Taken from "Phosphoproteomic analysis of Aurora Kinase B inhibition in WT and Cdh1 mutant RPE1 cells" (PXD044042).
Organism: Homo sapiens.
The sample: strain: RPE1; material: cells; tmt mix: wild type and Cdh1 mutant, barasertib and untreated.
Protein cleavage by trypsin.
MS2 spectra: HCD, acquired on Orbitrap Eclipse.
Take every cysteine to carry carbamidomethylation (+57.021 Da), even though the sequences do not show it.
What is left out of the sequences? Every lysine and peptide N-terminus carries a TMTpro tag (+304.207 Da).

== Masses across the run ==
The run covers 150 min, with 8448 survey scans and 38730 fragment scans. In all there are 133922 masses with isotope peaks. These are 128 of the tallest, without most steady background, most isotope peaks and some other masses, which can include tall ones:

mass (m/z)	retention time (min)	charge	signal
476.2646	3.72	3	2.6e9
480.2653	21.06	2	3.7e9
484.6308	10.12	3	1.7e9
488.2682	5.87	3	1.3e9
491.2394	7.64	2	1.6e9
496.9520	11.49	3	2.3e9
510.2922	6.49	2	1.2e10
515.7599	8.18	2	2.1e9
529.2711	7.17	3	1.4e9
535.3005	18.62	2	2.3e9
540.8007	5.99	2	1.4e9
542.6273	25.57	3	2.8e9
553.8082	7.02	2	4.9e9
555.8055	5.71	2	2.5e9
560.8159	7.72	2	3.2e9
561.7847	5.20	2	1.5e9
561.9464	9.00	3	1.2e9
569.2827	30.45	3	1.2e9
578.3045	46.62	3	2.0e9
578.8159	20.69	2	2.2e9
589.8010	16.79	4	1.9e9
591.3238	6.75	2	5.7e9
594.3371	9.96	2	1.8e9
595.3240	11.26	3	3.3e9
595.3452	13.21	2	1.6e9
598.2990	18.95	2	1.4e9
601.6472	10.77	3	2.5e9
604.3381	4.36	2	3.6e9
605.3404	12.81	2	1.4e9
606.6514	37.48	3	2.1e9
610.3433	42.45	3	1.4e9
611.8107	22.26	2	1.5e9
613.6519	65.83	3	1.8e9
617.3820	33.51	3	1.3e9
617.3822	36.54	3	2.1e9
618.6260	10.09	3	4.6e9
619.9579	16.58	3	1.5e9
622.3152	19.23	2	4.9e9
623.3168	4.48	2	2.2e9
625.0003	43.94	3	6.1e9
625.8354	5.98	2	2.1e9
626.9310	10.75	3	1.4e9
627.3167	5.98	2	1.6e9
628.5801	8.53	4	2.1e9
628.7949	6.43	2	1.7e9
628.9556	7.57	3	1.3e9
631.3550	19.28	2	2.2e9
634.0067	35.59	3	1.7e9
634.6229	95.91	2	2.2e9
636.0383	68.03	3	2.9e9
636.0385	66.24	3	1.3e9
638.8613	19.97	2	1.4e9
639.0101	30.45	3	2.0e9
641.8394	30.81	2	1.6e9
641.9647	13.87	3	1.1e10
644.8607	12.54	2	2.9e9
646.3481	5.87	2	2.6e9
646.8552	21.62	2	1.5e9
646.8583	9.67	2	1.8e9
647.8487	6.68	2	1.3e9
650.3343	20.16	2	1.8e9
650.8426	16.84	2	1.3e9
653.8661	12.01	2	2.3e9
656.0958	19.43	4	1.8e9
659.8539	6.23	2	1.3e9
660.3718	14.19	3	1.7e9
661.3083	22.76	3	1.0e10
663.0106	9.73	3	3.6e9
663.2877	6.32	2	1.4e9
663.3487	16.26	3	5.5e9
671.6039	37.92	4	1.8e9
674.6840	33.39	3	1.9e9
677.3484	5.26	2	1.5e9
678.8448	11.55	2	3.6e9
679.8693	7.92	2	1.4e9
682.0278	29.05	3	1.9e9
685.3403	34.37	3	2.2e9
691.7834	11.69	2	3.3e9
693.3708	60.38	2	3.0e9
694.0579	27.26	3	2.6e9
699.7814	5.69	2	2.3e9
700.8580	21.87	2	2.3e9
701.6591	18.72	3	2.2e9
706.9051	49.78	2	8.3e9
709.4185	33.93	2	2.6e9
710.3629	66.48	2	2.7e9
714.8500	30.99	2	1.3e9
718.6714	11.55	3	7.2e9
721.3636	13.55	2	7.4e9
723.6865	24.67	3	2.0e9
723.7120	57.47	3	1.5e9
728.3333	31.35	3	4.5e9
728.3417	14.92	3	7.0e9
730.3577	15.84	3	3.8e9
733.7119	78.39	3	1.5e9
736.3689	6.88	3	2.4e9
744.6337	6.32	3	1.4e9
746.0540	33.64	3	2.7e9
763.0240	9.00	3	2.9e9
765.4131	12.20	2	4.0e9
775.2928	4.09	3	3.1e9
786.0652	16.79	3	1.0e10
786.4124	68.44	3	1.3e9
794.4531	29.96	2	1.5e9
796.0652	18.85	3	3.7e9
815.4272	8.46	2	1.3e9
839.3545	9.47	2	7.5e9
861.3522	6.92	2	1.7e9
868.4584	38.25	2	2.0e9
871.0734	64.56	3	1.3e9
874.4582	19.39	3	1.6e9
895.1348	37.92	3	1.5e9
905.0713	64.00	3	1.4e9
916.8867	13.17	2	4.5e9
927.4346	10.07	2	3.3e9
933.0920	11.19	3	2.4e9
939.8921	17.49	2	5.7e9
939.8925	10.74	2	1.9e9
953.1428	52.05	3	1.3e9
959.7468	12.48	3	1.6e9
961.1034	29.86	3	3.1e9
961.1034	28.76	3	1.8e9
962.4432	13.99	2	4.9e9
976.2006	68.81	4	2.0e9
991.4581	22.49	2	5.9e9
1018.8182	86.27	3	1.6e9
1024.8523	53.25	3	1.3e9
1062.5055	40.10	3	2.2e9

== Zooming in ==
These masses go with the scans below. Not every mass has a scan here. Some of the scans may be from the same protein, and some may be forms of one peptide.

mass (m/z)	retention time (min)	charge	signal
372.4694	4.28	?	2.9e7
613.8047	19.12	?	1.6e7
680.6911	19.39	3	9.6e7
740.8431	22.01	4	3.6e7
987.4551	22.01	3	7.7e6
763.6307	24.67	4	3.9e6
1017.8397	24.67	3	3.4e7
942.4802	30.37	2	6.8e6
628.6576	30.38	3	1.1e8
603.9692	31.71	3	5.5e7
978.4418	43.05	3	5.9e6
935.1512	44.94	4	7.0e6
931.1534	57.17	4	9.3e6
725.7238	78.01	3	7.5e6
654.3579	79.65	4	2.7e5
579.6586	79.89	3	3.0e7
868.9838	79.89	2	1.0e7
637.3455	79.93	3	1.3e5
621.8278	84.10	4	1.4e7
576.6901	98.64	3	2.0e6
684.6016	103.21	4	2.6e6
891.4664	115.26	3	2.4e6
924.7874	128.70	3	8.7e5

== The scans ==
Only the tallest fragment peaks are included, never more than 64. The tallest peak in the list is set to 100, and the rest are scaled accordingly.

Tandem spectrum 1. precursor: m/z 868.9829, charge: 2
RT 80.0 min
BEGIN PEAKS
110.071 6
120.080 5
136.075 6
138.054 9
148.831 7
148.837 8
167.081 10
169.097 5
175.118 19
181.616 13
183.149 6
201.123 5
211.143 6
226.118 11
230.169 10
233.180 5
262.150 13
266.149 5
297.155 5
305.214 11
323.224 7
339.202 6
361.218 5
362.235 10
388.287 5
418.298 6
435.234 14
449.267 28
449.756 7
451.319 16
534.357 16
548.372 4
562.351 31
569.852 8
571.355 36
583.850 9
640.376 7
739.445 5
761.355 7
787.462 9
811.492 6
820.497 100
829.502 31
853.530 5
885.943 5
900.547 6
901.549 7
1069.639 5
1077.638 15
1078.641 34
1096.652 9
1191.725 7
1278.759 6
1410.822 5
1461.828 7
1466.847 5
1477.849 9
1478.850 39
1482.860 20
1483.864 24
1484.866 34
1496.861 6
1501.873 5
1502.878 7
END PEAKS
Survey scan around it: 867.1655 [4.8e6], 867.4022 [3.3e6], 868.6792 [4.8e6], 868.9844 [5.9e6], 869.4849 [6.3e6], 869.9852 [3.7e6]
Plausible peptides:
1. GSLPQLVS(+79.97)PIVSR 99%
Annotated peaks: y1+ = 175.118; y2+ = 262.150; whole tag = 305.214; internal-LPQ = 339.202; y3+ = 361.218; b1+ = 362.235; b2+ = 449.267; a3+ = 534.357; b3+ = 562.351; y5+ = 571.355; y6-H3PO4+ = 640.376; y7-H3PO4+ = 739.445; b5+ = 787.462; b6+ = 900.547; b6+ isotope = 901.549; y10-H3PO4+ = 1077.638

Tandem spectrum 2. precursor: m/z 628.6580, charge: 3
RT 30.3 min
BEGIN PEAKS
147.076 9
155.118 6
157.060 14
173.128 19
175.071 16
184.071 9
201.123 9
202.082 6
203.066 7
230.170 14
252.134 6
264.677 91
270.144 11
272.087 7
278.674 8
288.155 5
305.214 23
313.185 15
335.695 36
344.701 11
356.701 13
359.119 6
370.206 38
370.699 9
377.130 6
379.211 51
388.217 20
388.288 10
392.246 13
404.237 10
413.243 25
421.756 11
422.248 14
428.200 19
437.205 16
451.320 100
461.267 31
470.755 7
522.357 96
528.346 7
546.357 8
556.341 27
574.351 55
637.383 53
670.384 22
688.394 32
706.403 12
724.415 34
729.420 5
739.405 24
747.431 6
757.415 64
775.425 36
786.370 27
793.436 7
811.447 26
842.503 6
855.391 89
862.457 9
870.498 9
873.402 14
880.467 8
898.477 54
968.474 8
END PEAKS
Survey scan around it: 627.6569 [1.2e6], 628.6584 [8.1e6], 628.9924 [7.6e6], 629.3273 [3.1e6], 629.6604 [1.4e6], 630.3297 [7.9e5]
Plausible peptides:
1. SS(+79.97)LNSISSSDAK 98%
Annotated peaks: internal-SS-CO = 147.076; internal-SS-H2O = 157.060; internal-SI-CO = 173.128; internal-SS = 175.071; internal-NS-H2O = 184.071; internal-SI = 201.123; internal-NS = 202.082; internal-SD = 203.066; internal-SIS-H2O = 270.144; internal-SIS = 288.155; whole tag = 305.214; internal-SSSD = 377.130; b1+ = 392.246; y1+ = 451.320; b2-H3PO4+ = 461.267; y2+ = 522.357; b3-H3PO4+ = 574.351; y3+ = 637.383; b4-H3PO4+ = 688.394; y4-H2O+ = 706.403; y4+ = 724.415; b5-H3PO4+ = 775.425; b4+ = 786.370; y5-H2O+ = 793.436; y5+ = 811.447; b5-H2O+ = 855.391; b5+ = 873.402; y6-H2O+ = 880.467; y6+ = 898.477; b6-H2O+ = 968.474

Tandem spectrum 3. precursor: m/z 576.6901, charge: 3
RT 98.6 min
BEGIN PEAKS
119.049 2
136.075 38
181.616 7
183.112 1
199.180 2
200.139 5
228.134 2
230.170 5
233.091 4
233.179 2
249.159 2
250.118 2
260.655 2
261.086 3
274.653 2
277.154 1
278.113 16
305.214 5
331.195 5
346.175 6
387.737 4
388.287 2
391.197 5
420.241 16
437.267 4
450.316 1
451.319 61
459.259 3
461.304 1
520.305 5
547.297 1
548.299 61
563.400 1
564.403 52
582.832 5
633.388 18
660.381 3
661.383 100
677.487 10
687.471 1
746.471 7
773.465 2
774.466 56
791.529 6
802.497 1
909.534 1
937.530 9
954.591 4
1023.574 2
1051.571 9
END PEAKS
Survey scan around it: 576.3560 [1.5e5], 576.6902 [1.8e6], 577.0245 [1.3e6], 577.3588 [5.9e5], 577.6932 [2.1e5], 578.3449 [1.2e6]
Plausible peptides:
1. DQLIYNLLK 99%
Annotated peaks: immonium Y = 136.075; internal-NL-CO = 200.139; internal-NL = 228.134; internal-IY-CO = 249.159; internal-YN-CO = 250.118; internal-IY = 277.154; internal-YN = 278.113; whole tag = 305.214; internal-IYN = 391.197; b1+ = 420.241; y1+ = 451.319; a2+ = 520.305; b2+ = 548.299; y2+ = 564.403; a3+ = 633.388; b3+ = 661.383; y3+ = 677.487; a4+ = 746.471; b4+ = 774.466; y4+ = 791.529; a5+ = 909.534; b5+ = 937.530; y5+ = 954.591; a6+ = 1023.574; b6+ = 1051.571

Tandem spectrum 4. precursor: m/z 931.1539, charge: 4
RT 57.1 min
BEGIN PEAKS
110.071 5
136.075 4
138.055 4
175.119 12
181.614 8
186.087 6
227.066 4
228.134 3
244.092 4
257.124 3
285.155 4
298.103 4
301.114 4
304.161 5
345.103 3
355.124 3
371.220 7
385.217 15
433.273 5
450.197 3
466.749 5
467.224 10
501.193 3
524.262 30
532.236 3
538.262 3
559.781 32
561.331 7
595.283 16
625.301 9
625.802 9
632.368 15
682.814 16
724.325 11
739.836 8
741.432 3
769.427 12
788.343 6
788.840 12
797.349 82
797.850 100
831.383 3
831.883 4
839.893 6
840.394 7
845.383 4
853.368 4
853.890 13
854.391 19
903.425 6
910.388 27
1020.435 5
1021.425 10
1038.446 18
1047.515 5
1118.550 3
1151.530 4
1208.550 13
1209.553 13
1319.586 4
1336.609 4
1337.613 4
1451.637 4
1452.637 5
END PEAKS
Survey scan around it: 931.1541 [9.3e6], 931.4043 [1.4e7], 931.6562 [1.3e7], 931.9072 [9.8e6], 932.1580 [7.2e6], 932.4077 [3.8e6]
Plausible peptides:
1. QQAHY(+79.97)DAMDNDIVQGAEDQGIQGEEGAYER 99%
Annotated peaks: immonium H = 110.071; immonium Y = 136.075; y1+ = 175.119; internal-QGA = 257.124; internal-VQG = 285.155; internal-DQG = 301.114; y2+ = 304.161; internal-DND = 345.103; b4++ = 385.217; b1+ = 433.273; y3-NH3+ = 450.197; y3+ = 467.224; y4+ = 538.262; b2+ = 561.331; y5+ = 595.283; b3+ = 632.368; y6+ = 724.325; a4+ = 741.432; b4+ = 769.427; y7+ = 853.368; y8+ = 910.388; y9-H2O+ = 1020.435; y9-NH3+ = 1021.425; y9+ = 1038.446; y10+ = 1151.530; y11+ = 1208.550; y11+ isotope = 1209.553; y12-NH3+ = 1319.586; y12+ = 1336.609; y12+ isotope = 1337.613; y13+ = 1451.637; y13+ isotope = 1452.637

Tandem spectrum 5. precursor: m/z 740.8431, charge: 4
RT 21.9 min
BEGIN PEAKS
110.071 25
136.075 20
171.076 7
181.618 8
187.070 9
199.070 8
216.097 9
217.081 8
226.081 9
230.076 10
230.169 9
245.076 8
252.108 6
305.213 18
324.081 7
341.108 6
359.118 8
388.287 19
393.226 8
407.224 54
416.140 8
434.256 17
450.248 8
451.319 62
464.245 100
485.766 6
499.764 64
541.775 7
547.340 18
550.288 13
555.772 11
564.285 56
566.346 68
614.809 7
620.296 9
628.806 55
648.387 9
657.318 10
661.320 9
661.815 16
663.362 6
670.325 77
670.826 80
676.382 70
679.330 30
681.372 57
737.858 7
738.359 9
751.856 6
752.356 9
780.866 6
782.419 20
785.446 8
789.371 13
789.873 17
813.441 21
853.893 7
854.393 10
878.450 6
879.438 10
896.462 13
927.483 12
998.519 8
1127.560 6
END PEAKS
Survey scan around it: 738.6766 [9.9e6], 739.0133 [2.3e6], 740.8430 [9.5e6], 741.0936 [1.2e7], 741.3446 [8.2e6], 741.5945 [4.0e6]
Plausible peptides:
1. ELEHNAEETYGENDENTDDK 99%
Annotated peaks: immonium H = 110.071; immonium Y = 136.075; internal-GE = 187.070; internal-TD-H2O = 199.070; internal-NT = 216.097; internal-TD = 217.081; internal-ND = 230.076; internal-DE = 245.076; internal-HN = 252.108; whole tag = 305.213; internal-END-H2O = 341.108; internal-END = 359.118; b4++ = 407.224; internal-GEND = 416.140; b1+ = 434.256; y1+ = 451.319; b5++ = 464.245; b6++ = 499.764; b2+ = 547.340; b7-NH3++ = 555.772; b7++ = 564.285; y2+ = 566.346; b8-NH3++ = 620.296; b8++ = 628.806; a3+ = 648.387; y3-H2O+ = 663.362; b9-H2O++ = 670.325; b9-H2O++ isotope = 670.826; b3+ = 676.382; b9++ = 679.330; y3+ = 681.372; b10-H2O++ = 751.856; b10-H2O++ isotope = 752.356; b11-NH3++ = 780.866; y4+ = 782.419; a4+ = 785.446; b11++ = 789.371; b11++ isotope = 789.873; b4+ = 813.441; b12++ = 853.893; b12++ isotope = 854.393; y5-H2O+ = 878.450; y5-NH3+ = 879.438; y5+ = 896.462; b5+ = 927.483; b6+ = 998.519; b7+ = 1127.560

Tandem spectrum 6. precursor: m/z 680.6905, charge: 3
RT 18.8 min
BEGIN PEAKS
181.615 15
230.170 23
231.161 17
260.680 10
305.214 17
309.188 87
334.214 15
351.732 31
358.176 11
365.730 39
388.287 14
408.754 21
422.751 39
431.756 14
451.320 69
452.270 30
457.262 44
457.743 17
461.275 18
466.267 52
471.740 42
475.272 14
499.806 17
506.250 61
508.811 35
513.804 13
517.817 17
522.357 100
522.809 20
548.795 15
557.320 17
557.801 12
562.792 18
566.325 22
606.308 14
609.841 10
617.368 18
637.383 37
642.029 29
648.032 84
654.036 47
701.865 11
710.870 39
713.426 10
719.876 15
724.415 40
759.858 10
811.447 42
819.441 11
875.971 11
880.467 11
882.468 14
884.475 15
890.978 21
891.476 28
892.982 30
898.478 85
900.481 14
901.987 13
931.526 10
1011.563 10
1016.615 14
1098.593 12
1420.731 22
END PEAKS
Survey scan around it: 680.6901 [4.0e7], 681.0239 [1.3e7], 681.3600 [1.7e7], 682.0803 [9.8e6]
Against scan 2, the neutral mass is about 156.10 Da heavier. The peaks in common include scan 2's y1+, y2+, y3+, y4+, y5+ and y6+.
Plausible peptides:
1. RSS(+79.97)LNSISSSDAK 85%
2. RS(+79.97)SLNSISSSDAK 15%
Positional isomers that this scan does not fully resolve.
Annotated peaks under the best match: b1++ = 231.161; whole tag = 305.214; b3-H3PO4++ = 309.188; b3++ = 358.176; b4-H3PO4++ = 365.730; b5-H3PO4++ = 422.751; y1+ = 451.320; b6-H3PO4++ = 466.267; b5++ = 471.740; b6-H2O++ = 506.250; y2+ = 522.357; b7-H3PO4++ = 522.809; b7-H2O++ = 562.792; b8-H3PO4++ = 566.325; b8-H2O++ = 606.308; b9-H3PO4++ = 609.841; b3-H3PO4+ = 617.368; y3+ = 637.383; prec-H3PO4+++ = 648.032; b11-H3PO4++ = 710.870; y4+ = 724.415; b11++ = 759.858; y5+ = 811.447; y6-H2O+ = 880.467; y6+ = 898.478; b6-H3PO4+ = 931.526; y7+ = 1011.563; y8+ = 1098.593; b11-H3PO4+ = 1420.731

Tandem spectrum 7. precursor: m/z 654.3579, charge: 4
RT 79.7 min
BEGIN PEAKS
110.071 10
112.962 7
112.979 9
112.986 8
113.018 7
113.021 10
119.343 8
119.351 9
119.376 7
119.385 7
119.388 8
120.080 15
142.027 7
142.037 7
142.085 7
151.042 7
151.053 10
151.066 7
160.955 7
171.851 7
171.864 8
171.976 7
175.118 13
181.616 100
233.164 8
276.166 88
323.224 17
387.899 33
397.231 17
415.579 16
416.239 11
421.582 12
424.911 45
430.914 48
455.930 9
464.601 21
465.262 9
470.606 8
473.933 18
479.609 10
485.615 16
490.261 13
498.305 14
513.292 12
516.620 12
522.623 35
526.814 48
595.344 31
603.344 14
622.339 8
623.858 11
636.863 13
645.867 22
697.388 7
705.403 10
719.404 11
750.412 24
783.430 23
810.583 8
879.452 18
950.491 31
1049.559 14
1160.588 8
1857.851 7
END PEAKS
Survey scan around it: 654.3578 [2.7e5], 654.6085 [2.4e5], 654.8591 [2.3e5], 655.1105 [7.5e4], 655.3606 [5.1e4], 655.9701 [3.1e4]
Plausible peptides: no peptide assigned

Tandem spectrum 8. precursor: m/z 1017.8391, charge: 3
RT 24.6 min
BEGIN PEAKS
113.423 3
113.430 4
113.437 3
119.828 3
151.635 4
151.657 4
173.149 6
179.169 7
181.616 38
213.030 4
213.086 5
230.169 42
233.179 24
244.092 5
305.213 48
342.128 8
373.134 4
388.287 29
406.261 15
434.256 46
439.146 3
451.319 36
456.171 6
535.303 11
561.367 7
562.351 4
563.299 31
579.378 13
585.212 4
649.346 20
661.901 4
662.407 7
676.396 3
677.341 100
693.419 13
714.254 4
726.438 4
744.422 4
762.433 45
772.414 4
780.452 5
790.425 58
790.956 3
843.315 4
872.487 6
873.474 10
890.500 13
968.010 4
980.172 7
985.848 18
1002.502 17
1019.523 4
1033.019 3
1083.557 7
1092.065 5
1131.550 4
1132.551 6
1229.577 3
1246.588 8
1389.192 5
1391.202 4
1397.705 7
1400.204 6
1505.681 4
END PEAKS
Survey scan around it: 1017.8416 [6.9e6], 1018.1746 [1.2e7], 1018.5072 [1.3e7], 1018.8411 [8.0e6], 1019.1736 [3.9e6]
Plausible peptides:
1. EENLPDENEEQKQS(+79.97)NQK 99%
Annotated peaks: internal-PD = 213.086; internal-EN = 244.092; whole tag = 305.213; internal-PDE = 342.128; internal-ENE = 373.134; a1+ = 406.261; b1+ = 434.256; y1+ = 451.319; internal-PDEN = 456.171; a2+ = 535.303; y2-H2O+ = 561.367; y2-NH3+ = 562.351; b2+ = 563.299; y2+ = 579.378; internal-PDENE = 585.212; a3+ = 649.346; y6-H3PO4++ = 661.901; y6-H3PO4++ isotope = 662.407; y3-NH3+ = 676.396; b3+ = 677.341; y3+ = 693.419; internal-PDENEE = 714.254; a4+ = 762.433; b4-H2O+ = 772.414; b4+ = 790.425; y5-H3PO4+ = 890.500; b6+ = 1002.502; b7+ = 1131.550

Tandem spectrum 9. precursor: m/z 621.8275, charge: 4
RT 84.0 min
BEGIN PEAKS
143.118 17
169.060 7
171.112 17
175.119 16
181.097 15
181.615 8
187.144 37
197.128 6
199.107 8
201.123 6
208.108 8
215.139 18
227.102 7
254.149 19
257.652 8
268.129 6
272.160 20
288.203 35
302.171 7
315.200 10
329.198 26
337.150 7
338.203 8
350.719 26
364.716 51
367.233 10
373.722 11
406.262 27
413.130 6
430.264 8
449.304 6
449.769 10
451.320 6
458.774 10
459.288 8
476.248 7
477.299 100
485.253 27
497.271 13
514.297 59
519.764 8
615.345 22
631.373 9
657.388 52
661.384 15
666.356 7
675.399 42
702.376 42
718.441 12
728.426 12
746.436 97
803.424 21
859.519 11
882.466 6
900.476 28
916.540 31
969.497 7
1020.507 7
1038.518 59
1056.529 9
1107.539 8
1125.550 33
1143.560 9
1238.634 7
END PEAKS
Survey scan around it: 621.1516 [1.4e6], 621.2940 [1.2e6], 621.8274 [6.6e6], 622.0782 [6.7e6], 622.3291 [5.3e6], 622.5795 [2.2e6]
Plausible peptides:
1. TAPTALGITLSSS(+79.97)PTSTPELR 98%
Annotated peaks: internal-LG-CO = 143.118; internal-LG = 171.112; y1+ = 175.119; internal-PT-H2O = 181.097; internal-IT-CO = 187.144; internal-IT-H2O = 197.128; internal-PT = 199.107; internal-LS = 201.123; internal-IT = 215.139; internal-PE = 227.102; internal-GIT-H2O = 254.149; y4++ = 257.652; internal-GIT = 272.160; y2+ = 288.203; internal-TLS = 302.171; b1+ = 406.262; a2+ = 449.304; b2-H2O+ = 459.288; b2+ = 477.299; y9-H3PO4++ = 485.253; y4-NH3+ = 497.271; y4+ = 514.297; y5+ = 615.345; b4-H2O+ = 657.388; b4+ = 675.399; y6+ = 702.376; a5+ = 718.441; b5-H2O+ = 728.426; b5+ = 746.436; y7+ = 803.424; b6+ = 859.519; y8-H2O+ = 882.466; y8+ = 900.476; b7+ = 916.540; y9-H3PO4+ = 969.497; y10-H3PO4+ = 1056.529; y11-H3PO4+ = 1143.560

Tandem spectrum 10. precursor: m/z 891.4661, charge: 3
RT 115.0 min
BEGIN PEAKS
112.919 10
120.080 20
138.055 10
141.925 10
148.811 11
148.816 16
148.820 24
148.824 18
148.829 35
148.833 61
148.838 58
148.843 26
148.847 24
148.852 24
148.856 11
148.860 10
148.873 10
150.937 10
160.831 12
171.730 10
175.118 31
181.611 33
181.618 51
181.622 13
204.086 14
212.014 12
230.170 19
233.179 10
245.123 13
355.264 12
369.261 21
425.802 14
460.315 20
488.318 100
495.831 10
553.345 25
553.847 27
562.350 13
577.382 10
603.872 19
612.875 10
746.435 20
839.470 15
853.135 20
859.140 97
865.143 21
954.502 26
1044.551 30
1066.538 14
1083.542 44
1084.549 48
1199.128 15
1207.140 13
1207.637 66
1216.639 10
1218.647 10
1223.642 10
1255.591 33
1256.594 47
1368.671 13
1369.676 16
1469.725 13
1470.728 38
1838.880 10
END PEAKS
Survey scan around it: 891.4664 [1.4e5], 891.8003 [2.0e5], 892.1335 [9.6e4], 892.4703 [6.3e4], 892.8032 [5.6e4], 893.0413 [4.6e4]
Plausible peptides:
1. KIS(+79.97)ADTIGDEGFFDLLSR 99%
Annotated peaks: immonium F = 120.080; y1+ = 175.118; y2-NH3+ = 245.123; b1++ = 369.261; b2++ = 425.802; b3-H3PO4++ = 460.315; y4+ = 488.318; b4-H3PO4++ = 495.831; b5-H3PO4++ = 553.345; b5-H3PO4++ isotope = 553.847; b6-H3PO4++ = 603.872; b9-H3PO4++ = 746.435; b11-H3PO4++ = 839.470; y8+ = 954.502; y9+ = 1083.542; y9+ isotope = 1084.549; y11+ = 1255.591; y11+ isotope = 1256.594; y12+ = 1368.671; y12+ isotope = 1369.676; y13+ = 1469.725

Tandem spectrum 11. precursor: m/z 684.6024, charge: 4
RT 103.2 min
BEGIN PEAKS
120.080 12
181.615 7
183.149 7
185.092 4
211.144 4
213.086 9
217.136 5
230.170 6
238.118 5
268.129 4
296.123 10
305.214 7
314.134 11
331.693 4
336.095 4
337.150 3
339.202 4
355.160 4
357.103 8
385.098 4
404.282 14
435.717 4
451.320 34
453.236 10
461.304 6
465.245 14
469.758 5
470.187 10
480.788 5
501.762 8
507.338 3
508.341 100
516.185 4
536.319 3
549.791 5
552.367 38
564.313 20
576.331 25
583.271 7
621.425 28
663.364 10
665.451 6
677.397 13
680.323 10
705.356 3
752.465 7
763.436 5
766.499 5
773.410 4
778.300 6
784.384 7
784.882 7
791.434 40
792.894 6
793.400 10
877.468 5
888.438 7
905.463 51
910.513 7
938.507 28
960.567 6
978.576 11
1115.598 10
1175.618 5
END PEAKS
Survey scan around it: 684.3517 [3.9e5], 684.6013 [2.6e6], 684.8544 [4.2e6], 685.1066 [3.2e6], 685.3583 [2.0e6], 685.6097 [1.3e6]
Plausible peptides:
1. VGDSQNPLLS(+79.97)DGDLSTMIGK 70%
2. VGDSQNPLLSDGDLS(+79.97)TMIGK 20%
3. VGDSQNPLLSDGDLST(+79.97)MIGK 5%
Positional isomers that this scan does not fully resolve.
Annotated peaks under the best match: internal-PL-CO = 183.149; internal-PL = 211.144; whole tag = 305.214; b1+ = 404.282; y1+ = 451.320; b2+ = 461.304; y2+ = 508.341; b3+ = 576.331; y3+ = 621.425; b4+ = 663.364; y4+ = 752.465; b5-H2O+ = 773.410; a6+ = 877.468; b6-NH3+ = 888.438; b6+ = 905.463; b8+ = 1115.598

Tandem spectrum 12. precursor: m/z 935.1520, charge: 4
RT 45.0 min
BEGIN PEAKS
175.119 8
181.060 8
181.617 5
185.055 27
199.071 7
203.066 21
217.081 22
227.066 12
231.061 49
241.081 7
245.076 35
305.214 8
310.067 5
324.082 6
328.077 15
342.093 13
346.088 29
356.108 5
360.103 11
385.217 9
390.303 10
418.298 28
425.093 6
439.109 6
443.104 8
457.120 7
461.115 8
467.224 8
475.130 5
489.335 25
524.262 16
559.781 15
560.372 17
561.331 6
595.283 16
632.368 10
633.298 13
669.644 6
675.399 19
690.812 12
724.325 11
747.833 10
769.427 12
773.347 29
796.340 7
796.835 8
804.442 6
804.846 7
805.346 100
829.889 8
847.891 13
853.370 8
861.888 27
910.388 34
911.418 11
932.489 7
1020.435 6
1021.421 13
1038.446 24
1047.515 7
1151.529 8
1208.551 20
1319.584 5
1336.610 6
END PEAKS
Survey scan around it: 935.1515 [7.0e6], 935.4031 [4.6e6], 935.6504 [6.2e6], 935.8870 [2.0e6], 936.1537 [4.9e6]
Compared with scan 4, this peptide measures about 15.99 Da heavier. Recurring here: that scan's y5+, y6+, y7+, y8+, y9+, y10+, y11+ and y12+.
Plausible peptides:
1. QQAHY(+79.97)DAM(+15.99)DNDIVQGAEDQGIQGEEGAYER 90%
Annotated peaks: y1+ = 175.119; whole tag = 305.214; b4++ = 385.217; y3+ = 467.224; b2+ = 561.331; y5+ = 595.283; b3+ = 632.368; y6+ = 724.325; b4+ = 769.427; y7+ = 853.370; y8+ = 910.388; y9-H2O+ = 1020.435; y9-NH3+ = 1021.421; y9+ = 1038.446; y10+ = 1151.529; y11+ = 1208.551; y12-NH3+ = 1319.584; y12+ = 1336.610

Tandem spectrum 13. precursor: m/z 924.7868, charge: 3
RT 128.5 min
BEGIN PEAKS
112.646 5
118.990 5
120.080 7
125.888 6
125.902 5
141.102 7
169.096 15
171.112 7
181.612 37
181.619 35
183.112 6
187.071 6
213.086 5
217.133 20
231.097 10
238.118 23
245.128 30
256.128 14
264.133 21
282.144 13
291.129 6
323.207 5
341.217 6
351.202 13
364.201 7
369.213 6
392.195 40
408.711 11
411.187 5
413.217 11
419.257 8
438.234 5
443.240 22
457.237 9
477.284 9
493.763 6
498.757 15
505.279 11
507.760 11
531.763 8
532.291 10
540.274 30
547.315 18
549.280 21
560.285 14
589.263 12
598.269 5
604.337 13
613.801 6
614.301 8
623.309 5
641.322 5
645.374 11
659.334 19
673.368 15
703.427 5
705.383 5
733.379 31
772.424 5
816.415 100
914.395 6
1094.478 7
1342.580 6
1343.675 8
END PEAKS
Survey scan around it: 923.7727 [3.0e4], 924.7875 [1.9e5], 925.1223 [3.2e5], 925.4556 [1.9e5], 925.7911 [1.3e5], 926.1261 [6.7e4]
Plausible peptides:
1. NQGET(+79.97)PTTEVPAPFFLPASLSAN 90%
Annotated peaks: immonium F = 120.080; y2-NH3+ = 187.071; internal-PAS-H2O = 238.118; internal-PAS = 256.128; y3+ = 291.129; internal-LPAS = 369.213; internal-PFF = 392.195; internal-PAPF = 413.217; b1+ = 419.257; internal-PFFL = 505.279; b2+ = 547.315; internal-PAPFF = 560.285; b3+ = 604.337; y7-H2O+ = 641.322; y7+ = 659.334; internal-PAPFFL = 673.368; a4+ = 705.383; b4+ = 733.379; y8+ = 772.424; b5-H3PO4+ = 816.415; b5+ = 914.395; b7-H2O+ = 1094.478; b9+ = 1342.580; b10-H3PO4+ = 1343.675

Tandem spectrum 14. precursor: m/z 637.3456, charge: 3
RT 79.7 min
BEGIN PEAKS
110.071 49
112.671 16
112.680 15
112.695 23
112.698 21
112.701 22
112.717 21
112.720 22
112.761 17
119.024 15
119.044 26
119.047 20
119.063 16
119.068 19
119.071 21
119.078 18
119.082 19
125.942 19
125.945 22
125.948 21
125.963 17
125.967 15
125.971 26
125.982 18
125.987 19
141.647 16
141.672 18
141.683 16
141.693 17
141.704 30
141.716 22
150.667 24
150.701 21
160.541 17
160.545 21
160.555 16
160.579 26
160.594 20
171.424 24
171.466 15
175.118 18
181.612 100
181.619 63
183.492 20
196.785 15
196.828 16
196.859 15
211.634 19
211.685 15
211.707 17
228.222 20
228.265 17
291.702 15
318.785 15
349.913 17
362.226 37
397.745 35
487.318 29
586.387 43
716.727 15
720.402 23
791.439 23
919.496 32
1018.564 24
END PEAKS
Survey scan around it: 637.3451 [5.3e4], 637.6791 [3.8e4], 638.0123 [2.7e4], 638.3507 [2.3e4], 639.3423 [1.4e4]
Plausible peptides:
1. S(+79.97)IVHAVQAGIFVER 99%
Annotated peaks: immonium H = 110.071; y1+ = 175.118; b4-H3PO4++ = 362.226; b5-H3PO4++ = 397.745; b2-H3PO4+ = 487.318; b3-H3PO4+ = 586.387; y6+ = 720.402; y7+ = 791.439; y8+ = 919.496; y9+ = 1018.564

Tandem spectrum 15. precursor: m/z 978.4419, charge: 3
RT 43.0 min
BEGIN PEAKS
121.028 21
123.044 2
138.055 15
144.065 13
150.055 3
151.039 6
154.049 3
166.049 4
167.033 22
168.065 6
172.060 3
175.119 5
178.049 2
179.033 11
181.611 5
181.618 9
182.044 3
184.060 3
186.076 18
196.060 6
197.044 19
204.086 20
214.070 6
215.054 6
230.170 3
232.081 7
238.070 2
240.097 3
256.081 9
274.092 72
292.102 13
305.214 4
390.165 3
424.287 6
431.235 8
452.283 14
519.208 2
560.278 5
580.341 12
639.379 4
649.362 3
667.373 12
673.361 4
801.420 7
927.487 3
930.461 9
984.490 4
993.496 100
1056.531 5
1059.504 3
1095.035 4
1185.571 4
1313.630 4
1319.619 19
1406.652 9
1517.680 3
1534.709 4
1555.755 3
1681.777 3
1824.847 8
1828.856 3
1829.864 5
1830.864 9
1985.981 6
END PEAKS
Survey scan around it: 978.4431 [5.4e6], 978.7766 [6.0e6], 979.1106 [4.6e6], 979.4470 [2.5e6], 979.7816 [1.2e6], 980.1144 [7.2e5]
Plausible peptides:
1. FQS(+947.32)PYEEQLEQQR 90%
Annotated peaks: HexNAc fragment = 138.055; HexNAc fragment = 144.065; HexNAc-2H2O = 168.065; y1+ = 175.119; HexNAc-H2O = 186.076; HexNAc = 204.086; NeuAc-H2O = 274.092; NeuAc = 292.102; whole tag = 305.214; internal-PYE = 390.165; a1+ = 424.287; y3+ = 431.235; b1+ = 452.283; internal-PYEE = 519.208; y4+ = 560.278; b2+ = 580.341; a3+ = 639.379; b3-H2O+ = 649.362; b3+ = 667.373; y5+ = 673.361; y6+ = 801.420; b5+ = 927.487; y7+ = 930.461; Y0++ = 993.496; b6+ = 1056.531; y8+ = 1059.504; Y1++ = 1095.035; b7+ = 1185.571; b8+ = 1313.630; y10+ = 1319.619; y11+ = 1406.652; y12-NH3+ = 1517.680; y12+ = 1534.709; b10+ = 1555.755; Y0+ = 1985.981

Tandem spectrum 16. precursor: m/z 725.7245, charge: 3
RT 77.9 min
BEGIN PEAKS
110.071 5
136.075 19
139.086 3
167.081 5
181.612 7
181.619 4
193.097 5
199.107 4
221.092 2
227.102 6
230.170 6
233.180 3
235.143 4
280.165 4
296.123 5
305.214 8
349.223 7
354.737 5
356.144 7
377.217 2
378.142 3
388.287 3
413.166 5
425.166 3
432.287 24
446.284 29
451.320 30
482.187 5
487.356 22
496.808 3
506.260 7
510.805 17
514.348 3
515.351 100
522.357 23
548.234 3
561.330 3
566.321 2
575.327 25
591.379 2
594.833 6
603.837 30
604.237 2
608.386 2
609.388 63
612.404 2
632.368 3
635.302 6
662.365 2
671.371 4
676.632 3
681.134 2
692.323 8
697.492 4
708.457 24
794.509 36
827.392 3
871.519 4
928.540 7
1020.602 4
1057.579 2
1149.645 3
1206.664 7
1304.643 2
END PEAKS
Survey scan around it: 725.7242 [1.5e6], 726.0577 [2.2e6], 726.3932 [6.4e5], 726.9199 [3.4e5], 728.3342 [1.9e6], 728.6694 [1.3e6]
Plausible peptides:
1. PLPLS(+79.97)PEEGYVSAK 99%
Annotated peaks: immonium Y = 136.075; internal-GY-CO = 193.097; internal-PE-CO = 199.107; internal-GY = 221.092; internal-PE = 227.102; whole tag = 305.214; internal-PEE = 356.144; internal-PLS(+79.97) = 378.142; internal-PEEG = 413.166; y1+ = 451.320; a2+ = 487.356; b2+ = 515.351; y2+ = 522.357; y3-H2O+ = 591.379; internal-PLS(+79.97)PE = 604.237; y3+ = 609.388; b3+ = 612.404; y4+ = 708.457; b5-H3PO4+ = 794.509; y5+ = 871.519; y6+ = 928.540; b7-H3PO4+ = 1020.602; y7+ = 1057.579; b8-H3PO4+ = 1149.645; b9-H3PO4+ = 1206.664; b9+ = 1304.643

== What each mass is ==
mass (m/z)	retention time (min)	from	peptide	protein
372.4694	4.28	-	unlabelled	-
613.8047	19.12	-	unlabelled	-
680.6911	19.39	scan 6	RSS(+79.97)LNSISSSDAK (site uncertain)	PDE1C
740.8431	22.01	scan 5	ELEHNAEETYGENDENTDDK	GOLIM4
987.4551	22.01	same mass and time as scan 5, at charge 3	ELEHNAEETYGENDENTDDK	GOLIM4
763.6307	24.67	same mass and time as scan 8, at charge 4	EENLPDENEEQKQS(+79.97)NQK	GOLIM4
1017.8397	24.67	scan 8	EENLPDENEEQKQS(+79.97)NQK	GOLIM4
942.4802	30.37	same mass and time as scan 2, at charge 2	SS(+79.97)LNSISSSDAK	PDE1C
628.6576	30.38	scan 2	SS(+79.97)LNSISSSDAK	PDE1C
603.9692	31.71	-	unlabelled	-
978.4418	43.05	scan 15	FQS(+947.32)PYEEQLEQQR	GOLIM4
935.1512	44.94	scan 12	QQAHY(+79.97)DAM(+15.99)DNDIVQGAEDQGIQGEEGAYER	GOLIM4
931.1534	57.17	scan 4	QQAHY(+79.97)DAMDNDIVQGAEDQGIQGEEGAYER	GOLIM4
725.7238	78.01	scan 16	PLPLS(+79.97)PEEGYVSAK	MPDZ
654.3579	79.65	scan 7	unlabelled	-
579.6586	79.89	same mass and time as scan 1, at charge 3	GSLPQLVS(+79.97)PIVSR	MPDZ
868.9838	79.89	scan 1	GSLPQLVS(+79.97)PIVSR	MPDZ
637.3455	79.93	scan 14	S(+79.97)IVHAVQAGIFVER	PDE1C (or a close relative)
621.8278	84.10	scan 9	TAPTALGITLSSS(+79.97)PTSTPELR	MPDZ
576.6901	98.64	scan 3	DQLIYNLLK	LDHA
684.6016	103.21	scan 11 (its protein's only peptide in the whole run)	VGDSQNPLLS(+79.97)DGDLSTMIGK (site uncertain)	GTF2B (rests on one peptide)
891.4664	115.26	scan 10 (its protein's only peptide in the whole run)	KIS(+79.97)ADTIGDEGFFDLLSR	GPSM2 (rests on one peptide)
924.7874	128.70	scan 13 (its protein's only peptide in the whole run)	NQGET(+79.97)PTTEVPAPFFLPASLSAN	CDC23 (rests on one peptide)

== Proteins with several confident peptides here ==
- Scans 1, 9 and 16: 3 peptides of Multiple PDZ domain protein (MPDZ, O75970). These scans cover residues 223-235, 342-362 and 786-799 of its 2070 residues.
- Scans 2, 6 and 14: 3 peptides of Dual specificity calcium/calmodulin-dependent 3',5'-cyclic nucleotide phosphodiesterase 1C (PDE1C, Q14123). These scans cover residues 129-142 and 467-479 of its 709 residues. 1 of the peptides could also come from a close relative.
- Scans 4, 5, 8, 12 and 15: 4 peptides of Golgi integral membrane protein 4 (GOLIM4, O00461). These scans cover residues 403-415, 479-508, 570-586 and 632-651 of its 696 residues.